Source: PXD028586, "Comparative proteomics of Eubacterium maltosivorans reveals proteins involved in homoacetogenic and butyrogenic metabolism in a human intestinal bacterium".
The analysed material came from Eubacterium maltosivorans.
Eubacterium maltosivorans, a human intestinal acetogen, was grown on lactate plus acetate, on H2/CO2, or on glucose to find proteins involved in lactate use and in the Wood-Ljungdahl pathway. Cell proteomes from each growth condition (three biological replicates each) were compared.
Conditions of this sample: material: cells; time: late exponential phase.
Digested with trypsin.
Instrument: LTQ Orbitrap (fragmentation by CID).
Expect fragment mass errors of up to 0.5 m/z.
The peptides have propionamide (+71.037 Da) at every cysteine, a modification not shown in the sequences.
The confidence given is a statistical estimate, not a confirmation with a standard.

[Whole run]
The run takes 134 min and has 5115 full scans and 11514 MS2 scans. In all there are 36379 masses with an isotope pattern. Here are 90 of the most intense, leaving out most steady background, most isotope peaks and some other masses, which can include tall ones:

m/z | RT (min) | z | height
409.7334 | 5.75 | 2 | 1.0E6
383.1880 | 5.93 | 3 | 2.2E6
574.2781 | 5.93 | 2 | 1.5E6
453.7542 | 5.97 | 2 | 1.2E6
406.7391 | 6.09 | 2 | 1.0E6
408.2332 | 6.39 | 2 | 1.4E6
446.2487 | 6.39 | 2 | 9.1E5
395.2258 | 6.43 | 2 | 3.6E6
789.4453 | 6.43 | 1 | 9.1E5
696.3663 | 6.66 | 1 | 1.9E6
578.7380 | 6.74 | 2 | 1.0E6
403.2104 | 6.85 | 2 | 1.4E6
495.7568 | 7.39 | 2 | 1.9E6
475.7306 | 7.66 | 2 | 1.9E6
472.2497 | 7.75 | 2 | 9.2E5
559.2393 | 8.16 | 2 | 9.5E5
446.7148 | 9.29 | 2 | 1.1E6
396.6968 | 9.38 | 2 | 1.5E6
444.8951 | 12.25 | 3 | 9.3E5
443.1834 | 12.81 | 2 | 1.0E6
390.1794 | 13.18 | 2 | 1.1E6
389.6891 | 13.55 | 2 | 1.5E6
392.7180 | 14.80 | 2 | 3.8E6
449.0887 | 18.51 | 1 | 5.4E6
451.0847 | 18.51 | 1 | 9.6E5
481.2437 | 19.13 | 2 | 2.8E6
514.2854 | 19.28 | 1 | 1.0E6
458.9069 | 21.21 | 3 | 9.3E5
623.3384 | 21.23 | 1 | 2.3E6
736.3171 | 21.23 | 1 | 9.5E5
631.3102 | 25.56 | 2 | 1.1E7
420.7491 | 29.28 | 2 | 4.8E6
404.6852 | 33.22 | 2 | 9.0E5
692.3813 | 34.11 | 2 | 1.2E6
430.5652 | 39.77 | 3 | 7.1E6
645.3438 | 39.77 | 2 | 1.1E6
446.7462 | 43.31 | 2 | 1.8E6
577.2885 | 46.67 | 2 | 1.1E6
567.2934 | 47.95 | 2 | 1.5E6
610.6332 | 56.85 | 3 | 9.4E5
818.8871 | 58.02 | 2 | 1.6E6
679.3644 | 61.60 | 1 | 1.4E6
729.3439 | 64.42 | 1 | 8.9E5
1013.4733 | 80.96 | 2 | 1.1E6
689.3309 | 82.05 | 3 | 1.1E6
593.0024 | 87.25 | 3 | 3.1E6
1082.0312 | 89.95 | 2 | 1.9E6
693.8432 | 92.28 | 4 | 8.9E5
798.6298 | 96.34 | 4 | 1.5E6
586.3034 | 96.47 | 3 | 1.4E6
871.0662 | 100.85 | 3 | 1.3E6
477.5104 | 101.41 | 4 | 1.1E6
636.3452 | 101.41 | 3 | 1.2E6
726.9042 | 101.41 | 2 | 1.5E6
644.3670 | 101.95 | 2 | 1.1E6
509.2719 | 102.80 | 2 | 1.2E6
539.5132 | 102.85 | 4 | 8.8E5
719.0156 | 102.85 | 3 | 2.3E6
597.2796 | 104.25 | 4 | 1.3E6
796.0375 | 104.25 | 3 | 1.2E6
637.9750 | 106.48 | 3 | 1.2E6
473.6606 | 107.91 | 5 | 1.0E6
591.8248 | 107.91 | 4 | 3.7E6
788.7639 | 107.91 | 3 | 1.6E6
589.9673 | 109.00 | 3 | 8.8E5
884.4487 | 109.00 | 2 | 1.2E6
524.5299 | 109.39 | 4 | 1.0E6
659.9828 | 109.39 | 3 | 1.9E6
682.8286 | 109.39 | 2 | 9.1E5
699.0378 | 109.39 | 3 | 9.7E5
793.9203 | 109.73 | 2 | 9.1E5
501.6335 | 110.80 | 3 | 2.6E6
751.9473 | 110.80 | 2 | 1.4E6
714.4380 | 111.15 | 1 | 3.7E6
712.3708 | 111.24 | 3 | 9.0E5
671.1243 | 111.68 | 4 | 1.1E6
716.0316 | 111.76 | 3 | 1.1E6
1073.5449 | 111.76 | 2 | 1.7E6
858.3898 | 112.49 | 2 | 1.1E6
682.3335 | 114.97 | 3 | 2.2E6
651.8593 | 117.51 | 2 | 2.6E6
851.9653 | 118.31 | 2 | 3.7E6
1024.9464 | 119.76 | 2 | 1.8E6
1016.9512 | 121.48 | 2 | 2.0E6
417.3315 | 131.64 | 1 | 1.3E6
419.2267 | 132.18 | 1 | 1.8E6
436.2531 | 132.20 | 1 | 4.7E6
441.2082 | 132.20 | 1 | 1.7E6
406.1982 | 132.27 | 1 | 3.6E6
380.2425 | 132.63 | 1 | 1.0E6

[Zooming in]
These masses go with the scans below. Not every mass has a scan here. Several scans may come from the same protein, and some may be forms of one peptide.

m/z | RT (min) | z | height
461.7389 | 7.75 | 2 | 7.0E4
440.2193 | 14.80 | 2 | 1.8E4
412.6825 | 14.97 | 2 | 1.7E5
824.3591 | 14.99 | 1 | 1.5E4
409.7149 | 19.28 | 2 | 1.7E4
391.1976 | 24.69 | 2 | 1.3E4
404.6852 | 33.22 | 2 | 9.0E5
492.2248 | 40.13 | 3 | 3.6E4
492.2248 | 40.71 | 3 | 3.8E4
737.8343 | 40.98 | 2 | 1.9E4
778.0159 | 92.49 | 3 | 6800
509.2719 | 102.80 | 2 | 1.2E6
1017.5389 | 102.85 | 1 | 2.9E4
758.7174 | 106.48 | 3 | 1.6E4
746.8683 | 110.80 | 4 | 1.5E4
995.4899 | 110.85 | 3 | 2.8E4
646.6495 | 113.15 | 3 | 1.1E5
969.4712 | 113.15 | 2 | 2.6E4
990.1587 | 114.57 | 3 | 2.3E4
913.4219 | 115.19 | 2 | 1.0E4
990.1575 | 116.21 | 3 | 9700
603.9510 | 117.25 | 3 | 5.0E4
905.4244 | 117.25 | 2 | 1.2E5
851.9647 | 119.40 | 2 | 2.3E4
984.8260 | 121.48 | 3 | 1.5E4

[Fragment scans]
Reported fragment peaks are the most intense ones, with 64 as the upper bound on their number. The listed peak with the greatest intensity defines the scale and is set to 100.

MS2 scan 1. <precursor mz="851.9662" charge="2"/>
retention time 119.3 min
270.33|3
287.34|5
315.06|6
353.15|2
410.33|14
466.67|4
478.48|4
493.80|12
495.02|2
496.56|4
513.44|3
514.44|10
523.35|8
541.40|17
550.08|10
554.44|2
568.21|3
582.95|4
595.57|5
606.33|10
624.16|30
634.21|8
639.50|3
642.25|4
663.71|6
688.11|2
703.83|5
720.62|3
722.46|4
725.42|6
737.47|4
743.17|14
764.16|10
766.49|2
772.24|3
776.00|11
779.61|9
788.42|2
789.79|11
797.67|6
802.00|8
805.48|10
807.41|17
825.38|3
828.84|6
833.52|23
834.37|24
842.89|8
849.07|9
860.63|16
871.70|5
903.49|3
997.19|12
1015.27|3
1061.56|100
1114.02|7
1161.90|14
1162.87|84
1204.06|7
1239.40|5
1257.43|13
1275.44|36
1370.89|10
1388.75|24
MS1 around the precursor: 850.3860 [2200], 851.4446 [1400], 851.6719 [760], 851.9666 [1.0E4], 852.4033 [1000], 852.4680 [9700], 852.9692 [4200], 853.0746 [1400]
Interpreted peaks:
287.34,a4+
315.06,b4+
410.33,b5-H2O+
513.44,a6+
523.35,b6-H2O+
541.40,b6+
624.16,b7-H2O+
642.25,b7+
764.16,y14-H2O++
842.89,parent-H2O++
1061.56,y9+
1162.87,y10+
1275.44,y11+
1370.89,y12-H2O+
1388.75,y12+
Best hit: TGGVILTPEEIVEFAK
Confidence in the match: 90%
From: 3-methyl-2-oxobutanoate dehydrogenase subunit VorB (CPZ25_019420, A0A4P9CEP2)

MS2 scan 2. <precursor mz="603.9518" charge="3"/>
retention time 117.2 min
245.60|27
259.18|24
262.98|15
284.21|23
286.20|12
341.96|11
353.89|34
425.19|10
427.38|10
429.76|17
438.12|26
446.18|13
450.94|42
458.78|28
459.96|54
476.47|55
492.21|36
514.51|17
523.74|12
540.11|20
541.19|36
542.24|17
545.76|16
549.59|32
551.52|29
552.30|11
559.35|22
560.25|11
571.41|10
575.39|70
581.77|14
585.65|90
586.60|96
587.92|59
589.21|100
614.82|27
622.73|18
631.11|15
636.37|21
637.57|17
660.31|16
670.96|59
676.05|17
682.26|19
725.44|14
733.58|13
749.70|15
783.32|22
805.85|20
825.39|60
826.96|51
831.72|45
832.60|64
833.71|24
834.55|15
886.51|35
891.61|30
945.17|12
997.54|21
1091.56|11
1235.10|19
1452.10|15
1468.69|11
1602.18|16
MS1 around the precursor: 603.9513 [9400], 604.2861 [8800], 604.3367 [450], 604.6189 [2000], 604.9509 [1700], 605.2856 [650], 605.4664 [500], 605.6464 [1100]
Interpreted peaks:
353.89,y6++
446.18,y8++
476.47,y4+
575.39,y5+
725.44,b13++
783.32,b14++ or y14++
832.60,b15++
891.61,y8+
1091.56,y10+
Best hit: IMDVEMSLGQMVDDVK
Confidence in the match: 99%
From: 3-methyl-2-oxobutanoate dehydrogenase subunit VorB (CPZ25_019420, A0A4P9CEP2)

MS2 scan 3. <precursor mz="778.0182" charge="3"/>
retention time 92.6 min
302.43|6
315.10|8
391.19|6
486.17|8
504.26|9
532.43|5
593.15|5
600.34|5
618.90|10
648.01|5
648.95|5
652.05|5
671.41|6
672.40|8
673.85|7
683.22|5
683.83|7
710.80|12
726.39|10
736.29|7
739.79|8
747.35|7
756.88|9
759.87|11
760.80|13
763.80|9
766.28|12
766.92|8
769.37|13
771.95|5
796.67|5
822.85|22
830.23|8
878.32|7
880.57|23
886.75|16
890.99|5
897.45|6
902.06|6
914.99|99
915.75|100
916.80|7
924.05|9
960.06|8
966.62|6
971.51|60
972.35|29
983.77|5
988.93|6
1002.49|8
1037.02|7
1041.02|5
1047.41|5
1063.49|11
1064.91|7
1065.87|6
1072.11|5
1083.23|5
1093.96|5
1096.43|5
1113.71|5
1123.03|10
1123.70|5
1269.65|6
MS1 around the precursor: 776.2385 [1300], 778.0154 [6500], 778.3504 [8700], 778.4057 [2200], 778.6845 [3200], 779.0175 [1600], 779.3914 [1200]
Interpreted peaks:
391.19,b4+
486.17,b5-H2O+
504.26,b5+
618.90,y10++
672.40,b7-NH3+
710.80,y18+++
747.35,y6-NH3+
756.88,y12++
822.85,y13++
886.75,y14++
914.99,y15++
971.51,y16++
1037.02,y17++
1096.43,b10+
1123.03,y19++
Best hit: SDGMIGQMM[+15.9949]EPVEFNYRPSK
Confidence in the match: 90%
Could also be: SDGMIGQM[+15.9949]MEPVEFNYRPSK, 10%
From: 3-methyl-2-oxobutanoate dehydrogenase subunit VorB (CPZ25_019420, A0A4P9CEP2)

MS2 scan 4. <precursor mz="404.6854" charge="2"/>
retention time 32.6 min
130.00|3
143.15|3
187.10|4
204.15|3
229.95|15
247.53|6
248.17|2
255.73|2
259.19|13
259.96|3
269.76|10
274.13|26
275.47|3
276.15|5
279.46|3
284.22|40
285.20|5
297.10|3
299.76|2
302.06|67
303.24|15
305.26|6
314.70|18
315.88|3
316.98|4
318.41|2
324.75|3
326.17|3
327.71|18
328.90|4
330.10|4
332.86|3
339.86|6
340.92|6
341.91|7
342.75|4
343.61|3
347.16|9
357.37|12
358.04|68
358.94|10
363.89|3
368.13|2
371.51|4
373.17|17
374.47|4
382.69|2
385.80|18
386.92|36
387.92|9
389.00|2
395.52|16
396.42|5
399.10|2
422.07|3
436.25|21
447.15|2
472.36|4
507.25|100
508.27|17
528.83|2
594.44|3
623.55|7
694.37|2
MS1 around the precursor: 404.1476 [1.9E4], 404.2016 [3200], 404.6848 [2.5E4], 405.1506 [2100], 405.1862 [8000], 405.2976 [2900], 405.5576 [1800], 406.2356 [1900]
Interpreted peaks:
187.10,y2-NH3+
204.15,y2+
274.13,a2+
284.22,b2-H2O+
302.06,b2+
305.26,y3+
347.16,y6++
373.17,b3+
395.52,parent-H2O++
436.25,y4+
507.25,y5+
508.27,y5+ M+1
Best hit: DWAMTGK
Confidence in the match: 98%
From: 3-methyl-2-oxobutanoate dehydrogenase subunit VorB (CPZ25_019420, A0A4P9CEP2)

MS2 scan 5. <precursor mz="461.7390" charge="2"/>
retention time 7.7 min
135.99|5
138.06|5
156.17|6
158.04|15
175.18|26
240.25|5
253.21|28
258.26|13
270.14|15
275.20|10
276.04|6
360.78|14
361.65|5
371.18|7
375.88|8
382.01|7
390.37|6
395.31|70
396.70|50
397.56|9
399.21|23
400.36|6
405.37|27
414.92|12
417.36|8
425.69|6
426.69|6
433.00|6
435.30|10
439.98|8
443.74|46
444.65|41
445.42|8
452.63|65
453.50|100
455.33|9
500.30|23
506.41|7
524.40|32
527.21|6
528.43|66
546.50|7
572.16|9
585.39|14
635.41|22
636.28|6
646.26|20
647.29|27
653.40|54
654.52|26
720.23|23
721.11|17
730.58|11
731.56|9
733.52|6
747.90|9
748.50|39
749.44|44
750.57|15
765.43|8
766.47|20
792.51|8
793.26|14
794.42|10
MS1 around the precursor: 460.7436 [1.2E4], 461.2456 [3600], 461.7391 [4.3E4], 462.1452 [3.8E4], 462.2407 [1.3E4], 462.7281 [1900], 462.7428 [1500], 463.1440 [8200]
Interpreted peaks:
175.18,y1+
253.21,b2-NH3+
395.31,y3+
399.21,b3+
400.36,b3+ M+1
405.37,y6++
452.63,parent-H2O++
506.41,y4-H2O+
524.40,y4+
528.43,b4+
585.39,b5+
635.41,y5-H2O+
653.40,y5+
654.52,y5+ M+1
748.50,b6+
792.51,y6-NH3+
Best hit: LREEGYR
Confidence in the match: 99%
From: 3-methyl-2-oxobutanoate dehydrogenase subunit VorB (CPZ25_019420, A0A4P9CEP2)

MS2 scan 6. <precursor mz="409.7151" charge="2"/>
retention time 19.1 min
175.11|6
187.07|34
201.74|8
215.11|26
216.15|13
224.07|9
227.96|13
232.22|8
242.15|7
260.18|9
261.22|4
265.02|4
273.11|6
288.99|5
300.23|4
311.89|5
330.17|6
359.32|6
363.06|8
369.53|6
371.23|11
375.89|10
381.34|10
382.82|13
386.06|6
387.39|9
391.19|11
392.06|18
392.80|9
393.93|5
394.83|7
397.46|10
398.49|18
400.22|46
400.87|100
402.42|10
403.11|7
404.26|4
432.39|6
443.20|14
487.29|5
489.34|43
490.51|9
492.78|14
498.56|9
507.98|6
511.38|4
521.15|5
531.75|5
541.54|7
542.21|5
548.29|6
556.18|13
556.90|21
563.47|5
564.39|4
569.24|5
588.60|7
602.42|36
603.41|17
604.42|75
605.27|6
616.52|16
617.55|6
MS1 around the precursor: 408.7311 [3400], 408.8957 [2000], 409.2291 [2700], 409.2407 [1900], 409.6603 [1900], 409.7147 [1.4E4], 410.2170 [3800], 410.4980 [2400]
Interpreted peaks:
187.07,a2+
215.11,b2+
330.17,b3+
400.87,parent-H2O++
443.20,b4+
489.34,y5+
490.51,y5+ M+1
604.42,y6+
605.27,y6+ M+1
Best hit: TLDIGGDK
Confidence in the match: 60%
From: Phosphoenolpyruvate-protein phosphotransferase (ptsP, A0A4P9CE02), if the peptide is right

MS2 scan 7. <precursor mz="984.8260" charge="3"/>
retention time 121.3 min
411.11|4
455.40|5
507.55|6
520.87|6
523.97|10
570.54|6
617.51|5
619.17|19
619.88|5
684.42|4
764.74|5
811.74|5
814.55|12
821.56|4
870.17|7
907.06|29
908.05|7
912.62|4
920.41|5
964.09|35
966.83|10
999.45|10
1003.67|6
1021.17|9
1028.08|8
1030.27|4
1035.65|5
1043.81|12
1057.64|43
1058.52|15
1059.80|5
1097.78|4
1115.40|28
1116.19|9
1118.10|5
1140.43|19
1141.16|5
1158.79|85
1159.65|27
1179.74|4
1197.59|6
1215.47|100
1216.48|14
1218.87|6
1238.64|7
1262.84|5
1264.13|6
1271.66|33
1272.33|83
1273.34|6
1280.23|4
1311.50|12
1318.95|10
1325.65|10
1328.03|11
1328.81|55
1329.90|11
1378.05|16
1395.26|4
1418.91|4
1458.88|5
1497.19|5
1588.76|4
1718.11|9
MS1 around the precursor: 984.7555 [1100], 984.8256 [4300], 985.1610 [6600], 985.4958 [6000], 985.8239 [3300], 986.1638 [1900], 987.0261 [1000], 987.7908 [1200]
Interpreted peaks:
411.11,b4+
520.87,y8++
523.97,b5+
619.17,b6-H2O+ or y10++
814.55,y13++
907.06,y15++
999.45,a10+
1021.17,b19++
1057.64,y18++
1115.40,y19++
1140.43,b11+
1158.79,y20++
1197.59,b12+
1215.47,y21++
1271.66,y22++
1311.50,b23++
1318.95,y23-H2O++
1325.65,b13+
1328.03,y23++
1378.05,y24++
Best hit: TPVIILSDGMIGQMMEPVEFNYRPSK
Confidence in the match: 99%
From: 3-methyl-2-oxobutanoate dehydrogenase subunit VorB (CPZ25_019420, A0A4P9CEP2)

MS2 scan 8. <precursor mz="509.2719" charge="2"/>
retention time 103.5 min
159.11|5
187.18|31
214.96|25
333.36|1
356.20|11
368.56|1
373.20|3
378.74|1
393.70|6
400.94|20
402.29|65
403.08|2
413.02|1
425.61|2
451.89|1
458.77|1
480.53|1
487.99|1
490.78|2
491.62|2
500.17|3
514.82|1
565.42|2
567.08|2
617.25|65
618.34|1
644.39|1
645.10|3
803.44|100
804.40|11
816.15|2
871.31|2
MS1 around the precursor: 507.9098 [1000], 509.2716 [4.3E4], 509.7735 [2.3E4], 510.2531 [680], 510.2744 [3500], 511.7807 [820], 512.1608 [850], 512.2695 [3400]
Interpreted peaks:
159.11,W immonium
187.18,a2+
214.96,b2+
356.20,y3-NH3+
400.94,b3+
402.29,y6++
500.17,parent-H2O++
617.25,y5+
618.34,y5+ M+1
645.10,b5+
803.44,y6+
804.40,y6+ M+1
Best hit: TLWPFPEK
Confidence in the match: 99%
From: 3-methyl-2-oxobutanoate dehydrogenase subunit VorB (CPZ25_019420, A0A4P9CEP2)

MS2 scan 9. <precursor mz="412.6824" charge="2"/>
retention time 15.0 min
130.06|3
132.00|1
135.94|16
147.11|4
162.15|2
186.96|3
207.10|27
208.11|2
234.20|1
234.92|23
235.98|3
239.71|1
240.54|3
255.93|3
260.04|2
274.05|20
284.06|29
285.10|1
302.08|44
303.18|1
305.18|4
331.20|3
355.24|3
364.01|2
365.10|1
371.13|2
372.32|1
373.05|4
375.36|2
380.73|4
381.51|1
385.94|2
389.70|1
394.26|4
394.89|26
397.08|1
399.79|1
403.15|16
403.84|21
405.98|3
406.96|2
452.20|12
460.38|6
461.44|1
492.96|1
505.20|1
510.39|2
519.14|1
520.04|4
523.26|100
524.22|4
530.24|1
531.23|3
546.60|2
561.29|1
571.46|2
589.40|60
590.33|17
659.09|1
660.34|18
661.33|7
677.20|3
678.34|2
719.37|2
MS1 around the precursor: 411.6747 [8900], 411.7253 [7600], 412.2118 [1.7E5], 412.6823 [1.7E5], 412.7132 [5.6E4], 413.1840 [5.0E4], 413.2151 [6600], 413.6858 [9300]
Compared with scan 4, the neutral mass is about 15.99 Da heavier. Shared peaks include that scan's b2+, b3+ and y3+. Moved by the same mass: that scan's y4+ to 452.20, y5+ to 523.26.
Interpreted peaks:
130.06,y1-NH3+
147.11,y1+
274.05,a2+
284.06,b2-H2O+
302.08,b2+
305.18,y3+
373.05,b3+
403.84,parent-H2O++
452.20,y4+
520.04,b4+
523.26,y5+
524.22,y5+ M+1
660.34,b6-H2O+
661.33,b6-H2O+ M+1
Best hit: DWAM[+15.9949]TGK
Confidence in the match: 99%
From: 3-methyl-2-oxobutanoate dehydrogenase subunit VorB (CPZ25_019420, A0A4P9CEP2)

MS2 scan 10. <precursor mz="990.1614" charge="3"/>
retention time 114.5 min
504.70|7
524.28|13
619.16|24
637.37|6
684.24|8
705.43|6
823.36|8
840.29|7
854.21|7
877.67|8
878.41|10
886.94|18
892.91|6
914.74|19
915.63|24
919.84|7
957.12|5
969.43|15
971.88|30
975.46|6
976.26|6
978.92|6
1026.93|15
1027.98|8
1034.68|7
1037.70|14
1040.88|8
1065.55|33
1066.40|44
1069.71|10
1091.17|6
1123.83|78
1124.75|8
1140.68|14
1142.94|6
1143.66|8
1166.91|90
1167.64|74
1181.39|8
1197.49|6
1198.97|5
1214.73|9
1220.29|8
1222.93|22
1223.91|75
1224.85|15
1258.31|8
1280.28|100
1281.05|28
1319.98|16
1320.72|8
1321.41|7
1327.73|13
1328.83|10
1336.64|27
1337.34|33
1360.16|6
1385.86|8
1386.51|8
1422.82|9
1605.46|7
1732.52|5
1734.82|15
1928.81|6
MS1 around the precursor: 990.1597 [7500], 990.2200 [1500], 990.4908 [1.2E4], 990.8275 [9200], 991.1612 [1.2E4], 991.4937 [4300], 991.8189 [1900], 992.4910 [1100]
Interpreted peaks:
524.28,b5+
619.16,y10++
637.37,b6+
877.67,y14-H2O++
878.41,b9-H2O+
914.74,y15++
915.63,b17++
971.88,y16++
1065.55,y18++
1140.68,b11+
1166.91,y20++
1197.49,b12+
1222.93,y21++
1319.98,b23++
1336.64,y23++
1385.86,y24++
1928.81,b18+
Best hit: TPVIILSDGMIGQMM[+15.9949]EPVEFNYRPSK
Confidence in the match: 50%
Could also be: TPVIILSDGMIGQM[+15.9949]MEPVEFNYRPSK, 40%
From: 3-methyl-2-oxobutanoate dehydrogenase subunit VorB (CPZ25_019420, A0A4P9CEP2)

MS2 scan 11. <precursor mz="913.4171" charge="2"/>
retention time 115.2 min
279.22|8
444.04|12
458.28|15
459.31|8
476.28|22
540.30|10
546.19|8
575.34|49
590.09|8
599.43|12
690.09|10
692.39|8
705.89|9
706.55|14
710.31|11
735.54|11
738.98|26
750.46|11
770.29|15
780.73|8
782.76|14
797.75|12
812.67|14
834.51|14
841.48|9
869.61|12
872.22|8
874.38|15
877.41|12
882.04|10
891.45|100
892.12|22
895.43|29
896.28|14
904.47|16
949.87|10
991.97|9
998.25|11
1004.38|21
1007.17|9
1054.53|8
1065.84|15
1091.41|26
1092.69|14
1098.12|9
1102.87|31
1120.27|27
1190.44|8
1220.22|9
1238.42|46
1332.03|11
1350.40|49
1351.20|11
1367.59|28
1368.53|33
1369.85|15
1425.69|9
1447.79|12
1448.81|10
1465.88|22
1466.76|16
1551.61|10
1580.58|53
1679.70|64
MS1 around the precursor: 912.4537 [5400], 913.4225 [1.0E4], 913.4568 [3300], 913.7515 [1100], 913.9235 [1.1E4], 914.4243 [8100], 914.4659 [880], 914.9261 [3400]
Compared with scan 2, the neutral mass is about 15.99 Da heavier. Recurring here: scan 2's y4+, y5+, y8+ and y10+.
Interpreted peaks:
458.28,y4-H2O+
476.28,y4+
546.19,y10++
575.34,y5+
706.55,y6+
834.51,y7+
874.38,y8-NH3+
891.45,y8+
904.47,parent-H2O++
1004.38,y9+
1091.41,y10+
1120.27,b10+
1238.42,y11+
1350.40,b12+
1351.20,b12+ M+1
1367.59,y12+
1580.58,b14+
1679.70,b15+
Best hit: IMDVEM[+15.9949]SLGQMVDDVK
Confidence in the match: 99%
From: 3-methyl-2-oxobutanoate dehydrogenase subunit VorB (CPZ25_019420, A0A4P9CEP2)

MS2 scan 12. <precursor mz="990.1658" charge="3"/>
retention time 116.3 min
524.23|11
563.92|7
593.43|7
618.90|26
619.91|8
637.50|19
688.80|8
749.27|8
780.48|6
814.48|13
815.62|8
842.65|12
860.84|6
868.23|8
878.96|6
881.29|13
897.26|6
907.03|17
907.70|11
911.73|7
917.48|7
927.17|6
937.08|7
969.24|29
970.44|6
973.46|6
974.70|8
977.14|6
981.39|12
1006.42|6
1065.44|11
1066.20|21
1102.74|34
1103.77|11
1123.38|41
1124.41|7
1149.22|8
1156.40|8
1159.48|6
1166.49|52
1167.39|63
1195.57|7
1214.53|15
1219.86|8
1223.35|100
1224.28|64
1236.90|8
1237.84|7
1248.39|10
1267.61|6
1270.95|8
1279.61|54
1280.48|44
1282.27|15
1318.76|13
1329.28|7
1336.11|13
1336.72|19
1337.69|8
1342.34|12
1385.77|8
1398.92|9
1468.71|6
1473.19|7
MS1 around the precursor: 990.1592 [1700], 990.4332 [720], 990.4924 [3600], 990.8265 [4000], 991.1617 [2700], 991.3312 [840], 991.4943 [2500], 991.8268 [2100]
Against scan 7, this peptide measures about 16.02 Da heavier. Shared peaks include scan 7's b5+, y13++ and y15++. Moved by the same mass, divided by the ion's charge: scan 7's b11+ to 1156.40, y18++ to 1065.44, y19++ to 1123.38, y20++ to 1166.49, y21++ to 1223.35.
Interpreted peaks:
524.23,b5+
618.90,y10++
637.50,b6+
749.27,y19+++ or y12++
814.48,y13++
907.03,y15++
1065.44,y18++
1102.74,b20++
1123.38,y19++
1156.40,b11+
1166.49,y20++
1195.57,b12-H2O+
1223.35,y21++
1279.61,y22++
1336.11,y23++
1385.77,y24++
Best hit: TPVIILSDGM[+15.9949]IGQMMEPVEFNYRPSK
Confidence in the match: 90%
From: 3-methyl-2-oxobutanoate dehydrogenase subunit VorB (CPZ25_019420, A0A4P9CEP2)

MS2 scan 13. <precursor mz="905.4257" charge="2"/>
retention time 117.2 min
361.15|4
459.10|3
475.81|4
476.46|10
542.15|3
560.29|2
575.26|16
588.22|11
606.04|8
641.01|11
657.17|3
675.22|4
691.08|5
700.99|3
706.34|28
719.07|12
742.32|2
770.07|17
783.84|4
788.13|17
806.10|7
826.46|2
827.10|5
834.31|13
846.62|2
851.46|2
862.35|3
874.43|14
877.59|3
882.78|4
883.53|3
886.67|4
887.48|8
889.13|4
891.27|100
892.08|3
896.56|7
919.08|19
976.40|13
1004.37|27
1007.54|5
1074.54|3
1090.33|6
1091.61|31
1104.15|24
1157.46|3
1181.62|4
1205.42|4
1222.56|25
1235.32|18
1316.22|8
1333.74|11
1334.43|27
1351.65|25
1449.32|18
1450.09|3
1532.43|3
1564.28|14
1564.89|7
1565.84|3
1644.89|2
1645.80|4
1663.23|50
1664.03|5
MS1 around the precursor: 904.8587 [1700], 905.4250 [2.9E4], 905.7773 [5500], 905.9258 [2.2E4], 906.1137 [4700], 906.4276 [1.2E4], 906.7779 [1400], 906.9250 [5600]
Same neutral mass as scan 2, in a different charge state and at about the same time. The peaks in common include scan 2's y5+, y8+ and y10+.
Interpreted peaks:
361.15,y3+
560.29,a5+
575.26,y5+
588.22,b5+
691.08,a6+
706.34,y6+
719.07,b6+
788.13,b7-H2O+
806.10,b7+
834.31,y7+
891.27,y8+
892.08,y8+ M+1
919.08,b8+
976.40,b9+
1004.37,y9+
1074.54,y10-NH3+
1091.61,y10+
1104.15,b10+
1205.42,y11-NH3+
1222.56,y11+
1235.32,b11+
1334.43,b12+
1351.65,y12+
1449.32,b13+
1645.80,b15-H2O+
Best hit: IMDVEMSLGQMVDDVK
Confidence in the match: 99%
From: 3-methyl-2-oxobutanoate dehydrogenase subunit VorB (CPZ25_019420, A0A4P9CEP2)

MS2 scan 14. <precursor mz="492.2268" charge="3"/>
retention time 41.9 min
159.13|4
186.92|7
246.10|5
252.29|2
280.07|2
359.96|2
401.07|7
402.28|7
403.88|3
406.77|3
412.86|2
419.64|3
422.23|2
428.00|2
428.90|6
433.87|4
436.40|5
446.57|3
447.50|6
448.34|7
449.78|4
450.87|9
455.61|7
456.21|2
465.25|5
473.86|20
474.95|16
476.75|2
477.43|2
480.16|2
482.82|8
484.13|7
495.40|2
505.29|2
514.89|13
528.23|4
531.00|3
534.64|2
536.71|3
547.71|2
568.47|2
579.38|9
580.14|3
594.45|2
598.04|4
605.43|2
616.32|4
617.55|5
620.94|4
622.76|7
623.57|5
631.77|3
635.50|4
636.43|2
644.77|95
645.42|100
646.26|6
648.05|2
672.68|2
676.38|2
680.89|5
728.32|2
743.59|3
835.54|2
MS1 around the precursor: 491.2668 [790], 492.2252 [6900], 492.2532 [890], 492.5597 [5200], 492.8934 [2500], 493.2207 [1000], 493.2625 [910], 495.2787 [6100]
Interpreted peaks:
159.13,a2+
465.25,y7++
514.89,y8++
579.38,y9++
644.77,y10++
Best hit: SVMEVEKNDHCI
Confidence in the match: 99%
From: 3-methyl-2-oxobutanoate dehydrogenase subunit VorB (CPZ25_019420, A0A4P9CEP2)

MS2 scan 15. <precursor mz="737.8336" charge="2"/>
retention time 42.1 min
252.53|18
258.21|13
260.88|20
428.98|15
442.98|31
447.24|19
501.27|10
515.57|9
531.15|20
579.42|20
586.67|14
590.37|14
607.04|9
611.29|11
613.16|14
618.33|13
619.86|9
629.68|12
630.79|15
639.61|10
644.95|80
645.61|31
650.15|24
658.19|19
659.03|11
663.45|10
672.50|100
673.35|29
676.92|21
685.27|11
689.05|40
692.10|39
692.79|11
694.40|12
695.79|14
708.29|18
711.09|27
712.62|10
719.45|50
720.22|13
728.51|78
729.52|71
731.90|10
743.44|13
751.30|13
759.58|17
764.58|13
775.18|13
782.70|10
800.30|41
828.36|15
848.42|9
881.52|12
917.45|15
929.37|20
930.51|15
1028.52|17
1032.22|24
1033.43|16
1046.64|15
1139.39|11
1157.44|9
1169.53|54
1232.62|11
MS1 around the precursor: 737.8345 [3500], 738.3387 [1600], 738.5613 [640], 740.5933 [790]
Interpreted peaks:
442.98,y3+
447.24,b4+
579.42,y9++
644.95,y10++
672.50,b11++ or y5+
694.40,y11++
728.51,parent-H2O++
800.30,y6+
917.45,b8+
929.37,y7+
1028.52,y8+
1157.44,y9+
1169.53,b10+
Best hit: SVMEVEKNDHCI
Confidence in the match: 99%
From: 3-methyl-2-oxobutanoate dehydrogenase subunit VorB (CPZ25_019420, A0A4P9CEP2)

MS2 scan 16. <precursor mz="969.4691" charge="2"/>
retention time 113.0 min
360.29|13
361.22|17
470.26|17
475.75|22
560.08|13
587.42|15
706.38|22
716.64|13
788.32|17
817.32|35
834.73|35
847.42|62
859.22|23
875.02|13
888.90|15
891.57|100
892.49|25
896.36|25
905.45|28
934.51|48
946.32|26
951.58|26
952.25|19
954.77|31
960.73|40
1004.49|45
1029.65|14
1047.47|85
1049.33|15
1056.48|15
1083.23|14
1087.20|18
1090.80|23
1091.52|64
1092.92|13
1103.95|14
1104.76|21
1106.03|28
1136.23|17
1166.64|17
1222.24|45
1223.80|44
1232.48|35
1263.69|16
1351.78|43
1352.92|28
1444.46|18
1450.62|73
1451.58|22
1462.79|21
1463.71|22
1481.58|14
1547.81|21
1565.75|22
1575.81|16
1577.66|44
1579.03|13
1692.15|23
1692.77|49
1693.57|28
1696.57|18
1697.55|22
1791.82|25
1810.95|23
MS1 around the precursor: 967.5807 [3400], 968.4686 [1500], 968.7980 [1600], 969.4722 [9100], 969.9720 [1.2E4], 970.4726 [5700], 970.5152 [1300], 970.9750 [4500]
Relative to scan 13, the neutral mass is about 128.09 Da heavier. Shared peaks include that scan's y3+, y6+, y8+, y9+, y10+, y11+ and y12+. Moved by the same mass: that scan's b6+ to 847.42 (b7+ here), b7+ to 934.51 (b8+ here), b8+ to 1047.47 (b9+ here), b9+ to 1104.76 (b10+ here), b10+ to 1232.48 (b11+ here).
Interpreted peaks:
361.22,y3+
470.26,b4-H2O+
587.42,b5+
706.38,y6+
817.32,y7-NH3+
847.42,b7+
891.57,y8+
892.49,y8+ M+1
896.36,b16++ or y16-H2O++
905.45,y16++
934.51,b8+
960.73,parent-H2O++
1004.49,y9+
1047.47,b9+
1091.52,y10+
1104.76,b10+
1222.24,y11+
1232.48,b11+
1351.78,y12+
1352.92,y12+ M+1
1450.62,y13+
1451.58,y13+ M+1
1462.79,b13+
1463.71,b13+ M+1
1565.75,y14+
1577.66,b14+
1692.77,b15+
1693.57,b15+ M+1
1696.57,y15+
1697.55,y15+ M+1
1791.82,b16+
Best hit: KIMDVEMSLGQMVDDVK
Confidence in the match: 99%
From: 3-methyl-2-oxobutanoate dehydrogenase subunit VorB (CPZ25_019420, A0A4P9CEP2)

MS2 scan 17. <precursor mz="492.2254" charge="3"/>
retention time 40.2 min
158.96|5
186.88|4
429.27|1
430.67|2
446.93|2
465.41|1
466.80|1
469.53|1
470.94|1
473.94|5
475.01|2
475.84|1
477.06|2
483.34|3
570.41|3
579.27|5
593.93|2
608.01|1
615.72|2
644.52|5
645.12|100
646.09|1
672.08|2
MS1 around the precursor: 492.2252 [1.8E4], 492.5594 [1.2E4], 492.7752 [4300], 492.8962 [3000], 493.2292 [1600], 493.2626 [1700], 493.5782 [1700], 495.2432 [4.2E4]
Interpreted peaks:
158.96,a2+
186.88,b2+
579.27,y9++
645.12,y10++
Best hit: SVMEVEKNDHCI
Confidence in the match: 90%
From: 3-methyl-2-oxobutanoate dehydrogenase subunit VorB (CPZ25_019420, A0A4P9CEP2)

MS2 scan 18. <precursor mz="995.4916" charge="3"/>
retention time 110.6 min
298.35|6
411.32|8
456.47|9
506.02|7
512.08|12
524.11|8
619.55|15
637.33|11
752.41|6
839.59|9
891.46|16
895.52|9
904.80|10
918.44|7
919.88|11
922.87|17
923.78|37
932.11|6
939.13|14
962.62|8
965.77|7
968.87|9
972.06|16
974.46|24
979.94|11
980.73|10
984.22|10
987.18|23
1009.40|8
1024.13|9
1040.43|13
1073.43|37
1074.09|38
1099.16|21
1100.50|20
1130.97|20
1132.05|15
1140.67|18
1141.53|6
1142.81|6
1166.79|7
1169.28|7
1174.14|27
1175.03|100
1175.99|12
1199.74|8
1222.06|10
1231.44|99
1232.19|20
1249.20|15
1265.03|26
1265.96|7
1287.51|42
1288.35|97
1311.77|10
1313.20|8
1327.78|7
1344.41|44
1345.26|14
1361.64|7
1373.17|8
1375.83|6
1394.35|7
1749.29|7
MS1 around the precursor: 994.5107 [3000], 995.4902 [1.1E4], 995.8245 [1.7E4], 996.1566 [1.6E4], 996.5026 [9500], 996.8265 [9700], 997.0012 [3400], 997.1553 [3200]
Compared with scan 12, the neutral mass is about 15.98 Da heavier. Recurring here: scan 12's b5+ and b6+. Moved by the same mass, divided by the ion's charge: that scan's y18++ to 1073.43, y19++ to 1130.97, y21++ to 1231.44, y22++ to 1287.51, y23++ to 1344.41.
Interpreted peaks:
298.35,b3+
411.32,b4+
456.47,y7++
524.11,b5+
637.33,b6+
839.59,b8+
922.87,y15++
923.78,b17++
979.94,y16++
1009.40,b10-H2O+
1040.43,y8+
1073.43,y18++
1130.97,y19++
1140.67,b11+
1141.53,b11+ M+1
1222.06,y21-H2O++
1231.44,y21++
1287.51,y22++
1327.78,b23++
1344.41,y23++
Best hit: TPVIILSDGMIGQM[+15.9949]M[+15.9949]EPVEFNYRPSK
Confidence in the match: 98%
From: 3-methyl-2-oxobutanoate dehydrogenase subunit VorB (CPZ25_019420, A0A4P9CEP2)

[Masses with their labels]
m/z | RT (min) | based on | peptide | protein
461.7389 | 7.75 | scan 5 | LREEGYR | 3-methyl-2-oxobutanoate dehydrogenase subunit VorB (A0A4P9CEP2)
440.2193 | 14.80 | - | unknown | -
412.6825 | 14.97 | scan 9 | DWAM[+15.9949]TGK | 3-methyl-2-oxobutanoate dehydrogenase subunit VorB (A0A4P9CEP2)
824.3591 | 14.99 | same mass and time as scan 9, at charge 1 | DWAM[+15.9949]TGK | 3-methyl-2-oxobutanoate dehydrogenase subunit VorB (A0A4P9CEP2)
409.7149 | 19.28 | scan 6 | TLDIGGDK (uncertain) | ptsP, if the peptide is right
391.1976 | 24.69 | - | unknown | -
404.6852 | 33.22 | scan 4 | DWAMTGK | 3-methyl-2-oxobutanoate dehydrogenase subunit VorB (A0A4P9CEP2)
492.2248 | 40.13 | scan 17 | SVMEVEKNDHCI | 3-methyl-2-oxobutanoate dehydrogenase subunit VorB (A0A4P9CEP2)
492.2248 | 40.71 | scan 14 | SVMEVEKNDHCI | 3-methyl-2-oxobutanoate dehydrogenase subunit VorB (A0A4P9CEP2)
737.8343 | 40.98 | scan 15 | SVMEVEKNDHCI | 3-methyl-2-oxobutanoate dehydrogenase subunit VorB (A0A4P9CEP2)
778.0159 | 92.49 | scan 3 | SDGMIGQMM[+15.9949]EPVEFNYRPSK (site uncertain) | 3-methyl-2-oxobutanoate dehydrogenase subunit VorB (A0A4P9CEP2)
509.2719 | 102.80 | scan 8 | TLWPFPEK | 3-methyl-2-oxobutanoate dehydrogenase subunit VorB (A0A4P9CEP2)
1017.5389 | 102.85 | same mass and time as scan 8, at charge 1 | TLWPFPEK | 3-methyl-2-oxobutanoate dehydrogenase subunit VorB (A0A4P9CEP2)
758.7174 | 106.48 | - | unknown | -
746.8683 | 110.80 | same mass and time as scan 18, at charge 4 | TPVIILSDGMIGQM[+15.9949]M[+15.9949]EPVEFNYRPSK | 3-methyl-2-oxobutanoate dehydrogenase subunit VorB (A0A4P9CEP2)
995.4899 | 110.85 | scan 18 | TPVIILSDGMIGQM[+15.9949]M[+15.9949]EPVEFNYRPSK | 3-methyl-2-oxobutanoate dehydrogenase subunit VorB (A0A4P9CEP2)
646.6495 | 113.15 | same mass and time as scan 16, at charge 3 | KIMDVEMSLGQMVDDVK | 3-methyl-2-oxobutanoate dehydrogenase subunit VorB (A0A4P9CEP2)
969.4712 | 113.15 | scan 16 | KIMDVEMSLGQMVDDVK | 3-methyl-2-oxobutanoate dehydrogenase subunit VorB (A0A4P9CEP2)
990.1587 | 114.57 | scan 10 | TPVIILSDGMIGQMM[+15.9949]EPVEFNYRPSK (site uncertain) | 3-methyl-2-oxobutanoate dehydrogenase subunit VorB (A0A4P9CEP2)
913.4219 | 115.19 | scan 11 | IMDVEM[+15.9949]SLGQMVDDVK | 3-methyl-2-oxobutanoate dehydrogenase subunit VorB (A0A4P9CEP2)
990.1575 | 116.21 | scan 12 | TPVIILSDGM[+15.9949]IGQMMEPVEFNYRPSK | 3-methyl-2-oxobutanoate dehydrogenase subunit VorB (A0A4P9CEP2)
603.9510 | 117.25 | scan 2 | IMDVEMSLGQMVDDVK | 3-methyl-2-oxobutanoate dehydrogenase subunit VorB (A0A4P9CEP2)
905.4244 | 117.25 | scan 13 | IMDVEMSLGQMVDDVK | 3-methyl-2-oxobutanoate dehydrogenase subunit VorB (A0A4P9CEP2)
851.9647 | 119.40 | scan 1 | TGGVILTPEEIVEFAK | 3-methyl-2-oxobutanoate dehydrogenase subunit VorB (A0A4P9CEP2)
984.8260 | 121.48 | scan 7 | TPVIILSDGMIGQMMEPVEFNYRPSK | 3-methyl-2-oxobutanoate dehydrogenase subunit VorB (A0A4P9CEP2)

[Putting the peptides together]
- Scans 1, 2, 3, 4, 5, 7, 8, 9, 10, 11, 12, 13, 14, 15, 16, 17 and 18: 9 peptides of 3-methyl-2-oxobutanoate dehydrogenase subunit VorB (CPZ25_019420, A0A4P9CEP2). These scans cover residues 162-187, 193-199, 267-273, 281-288, 297-313 and 328-355 of its 355 residues.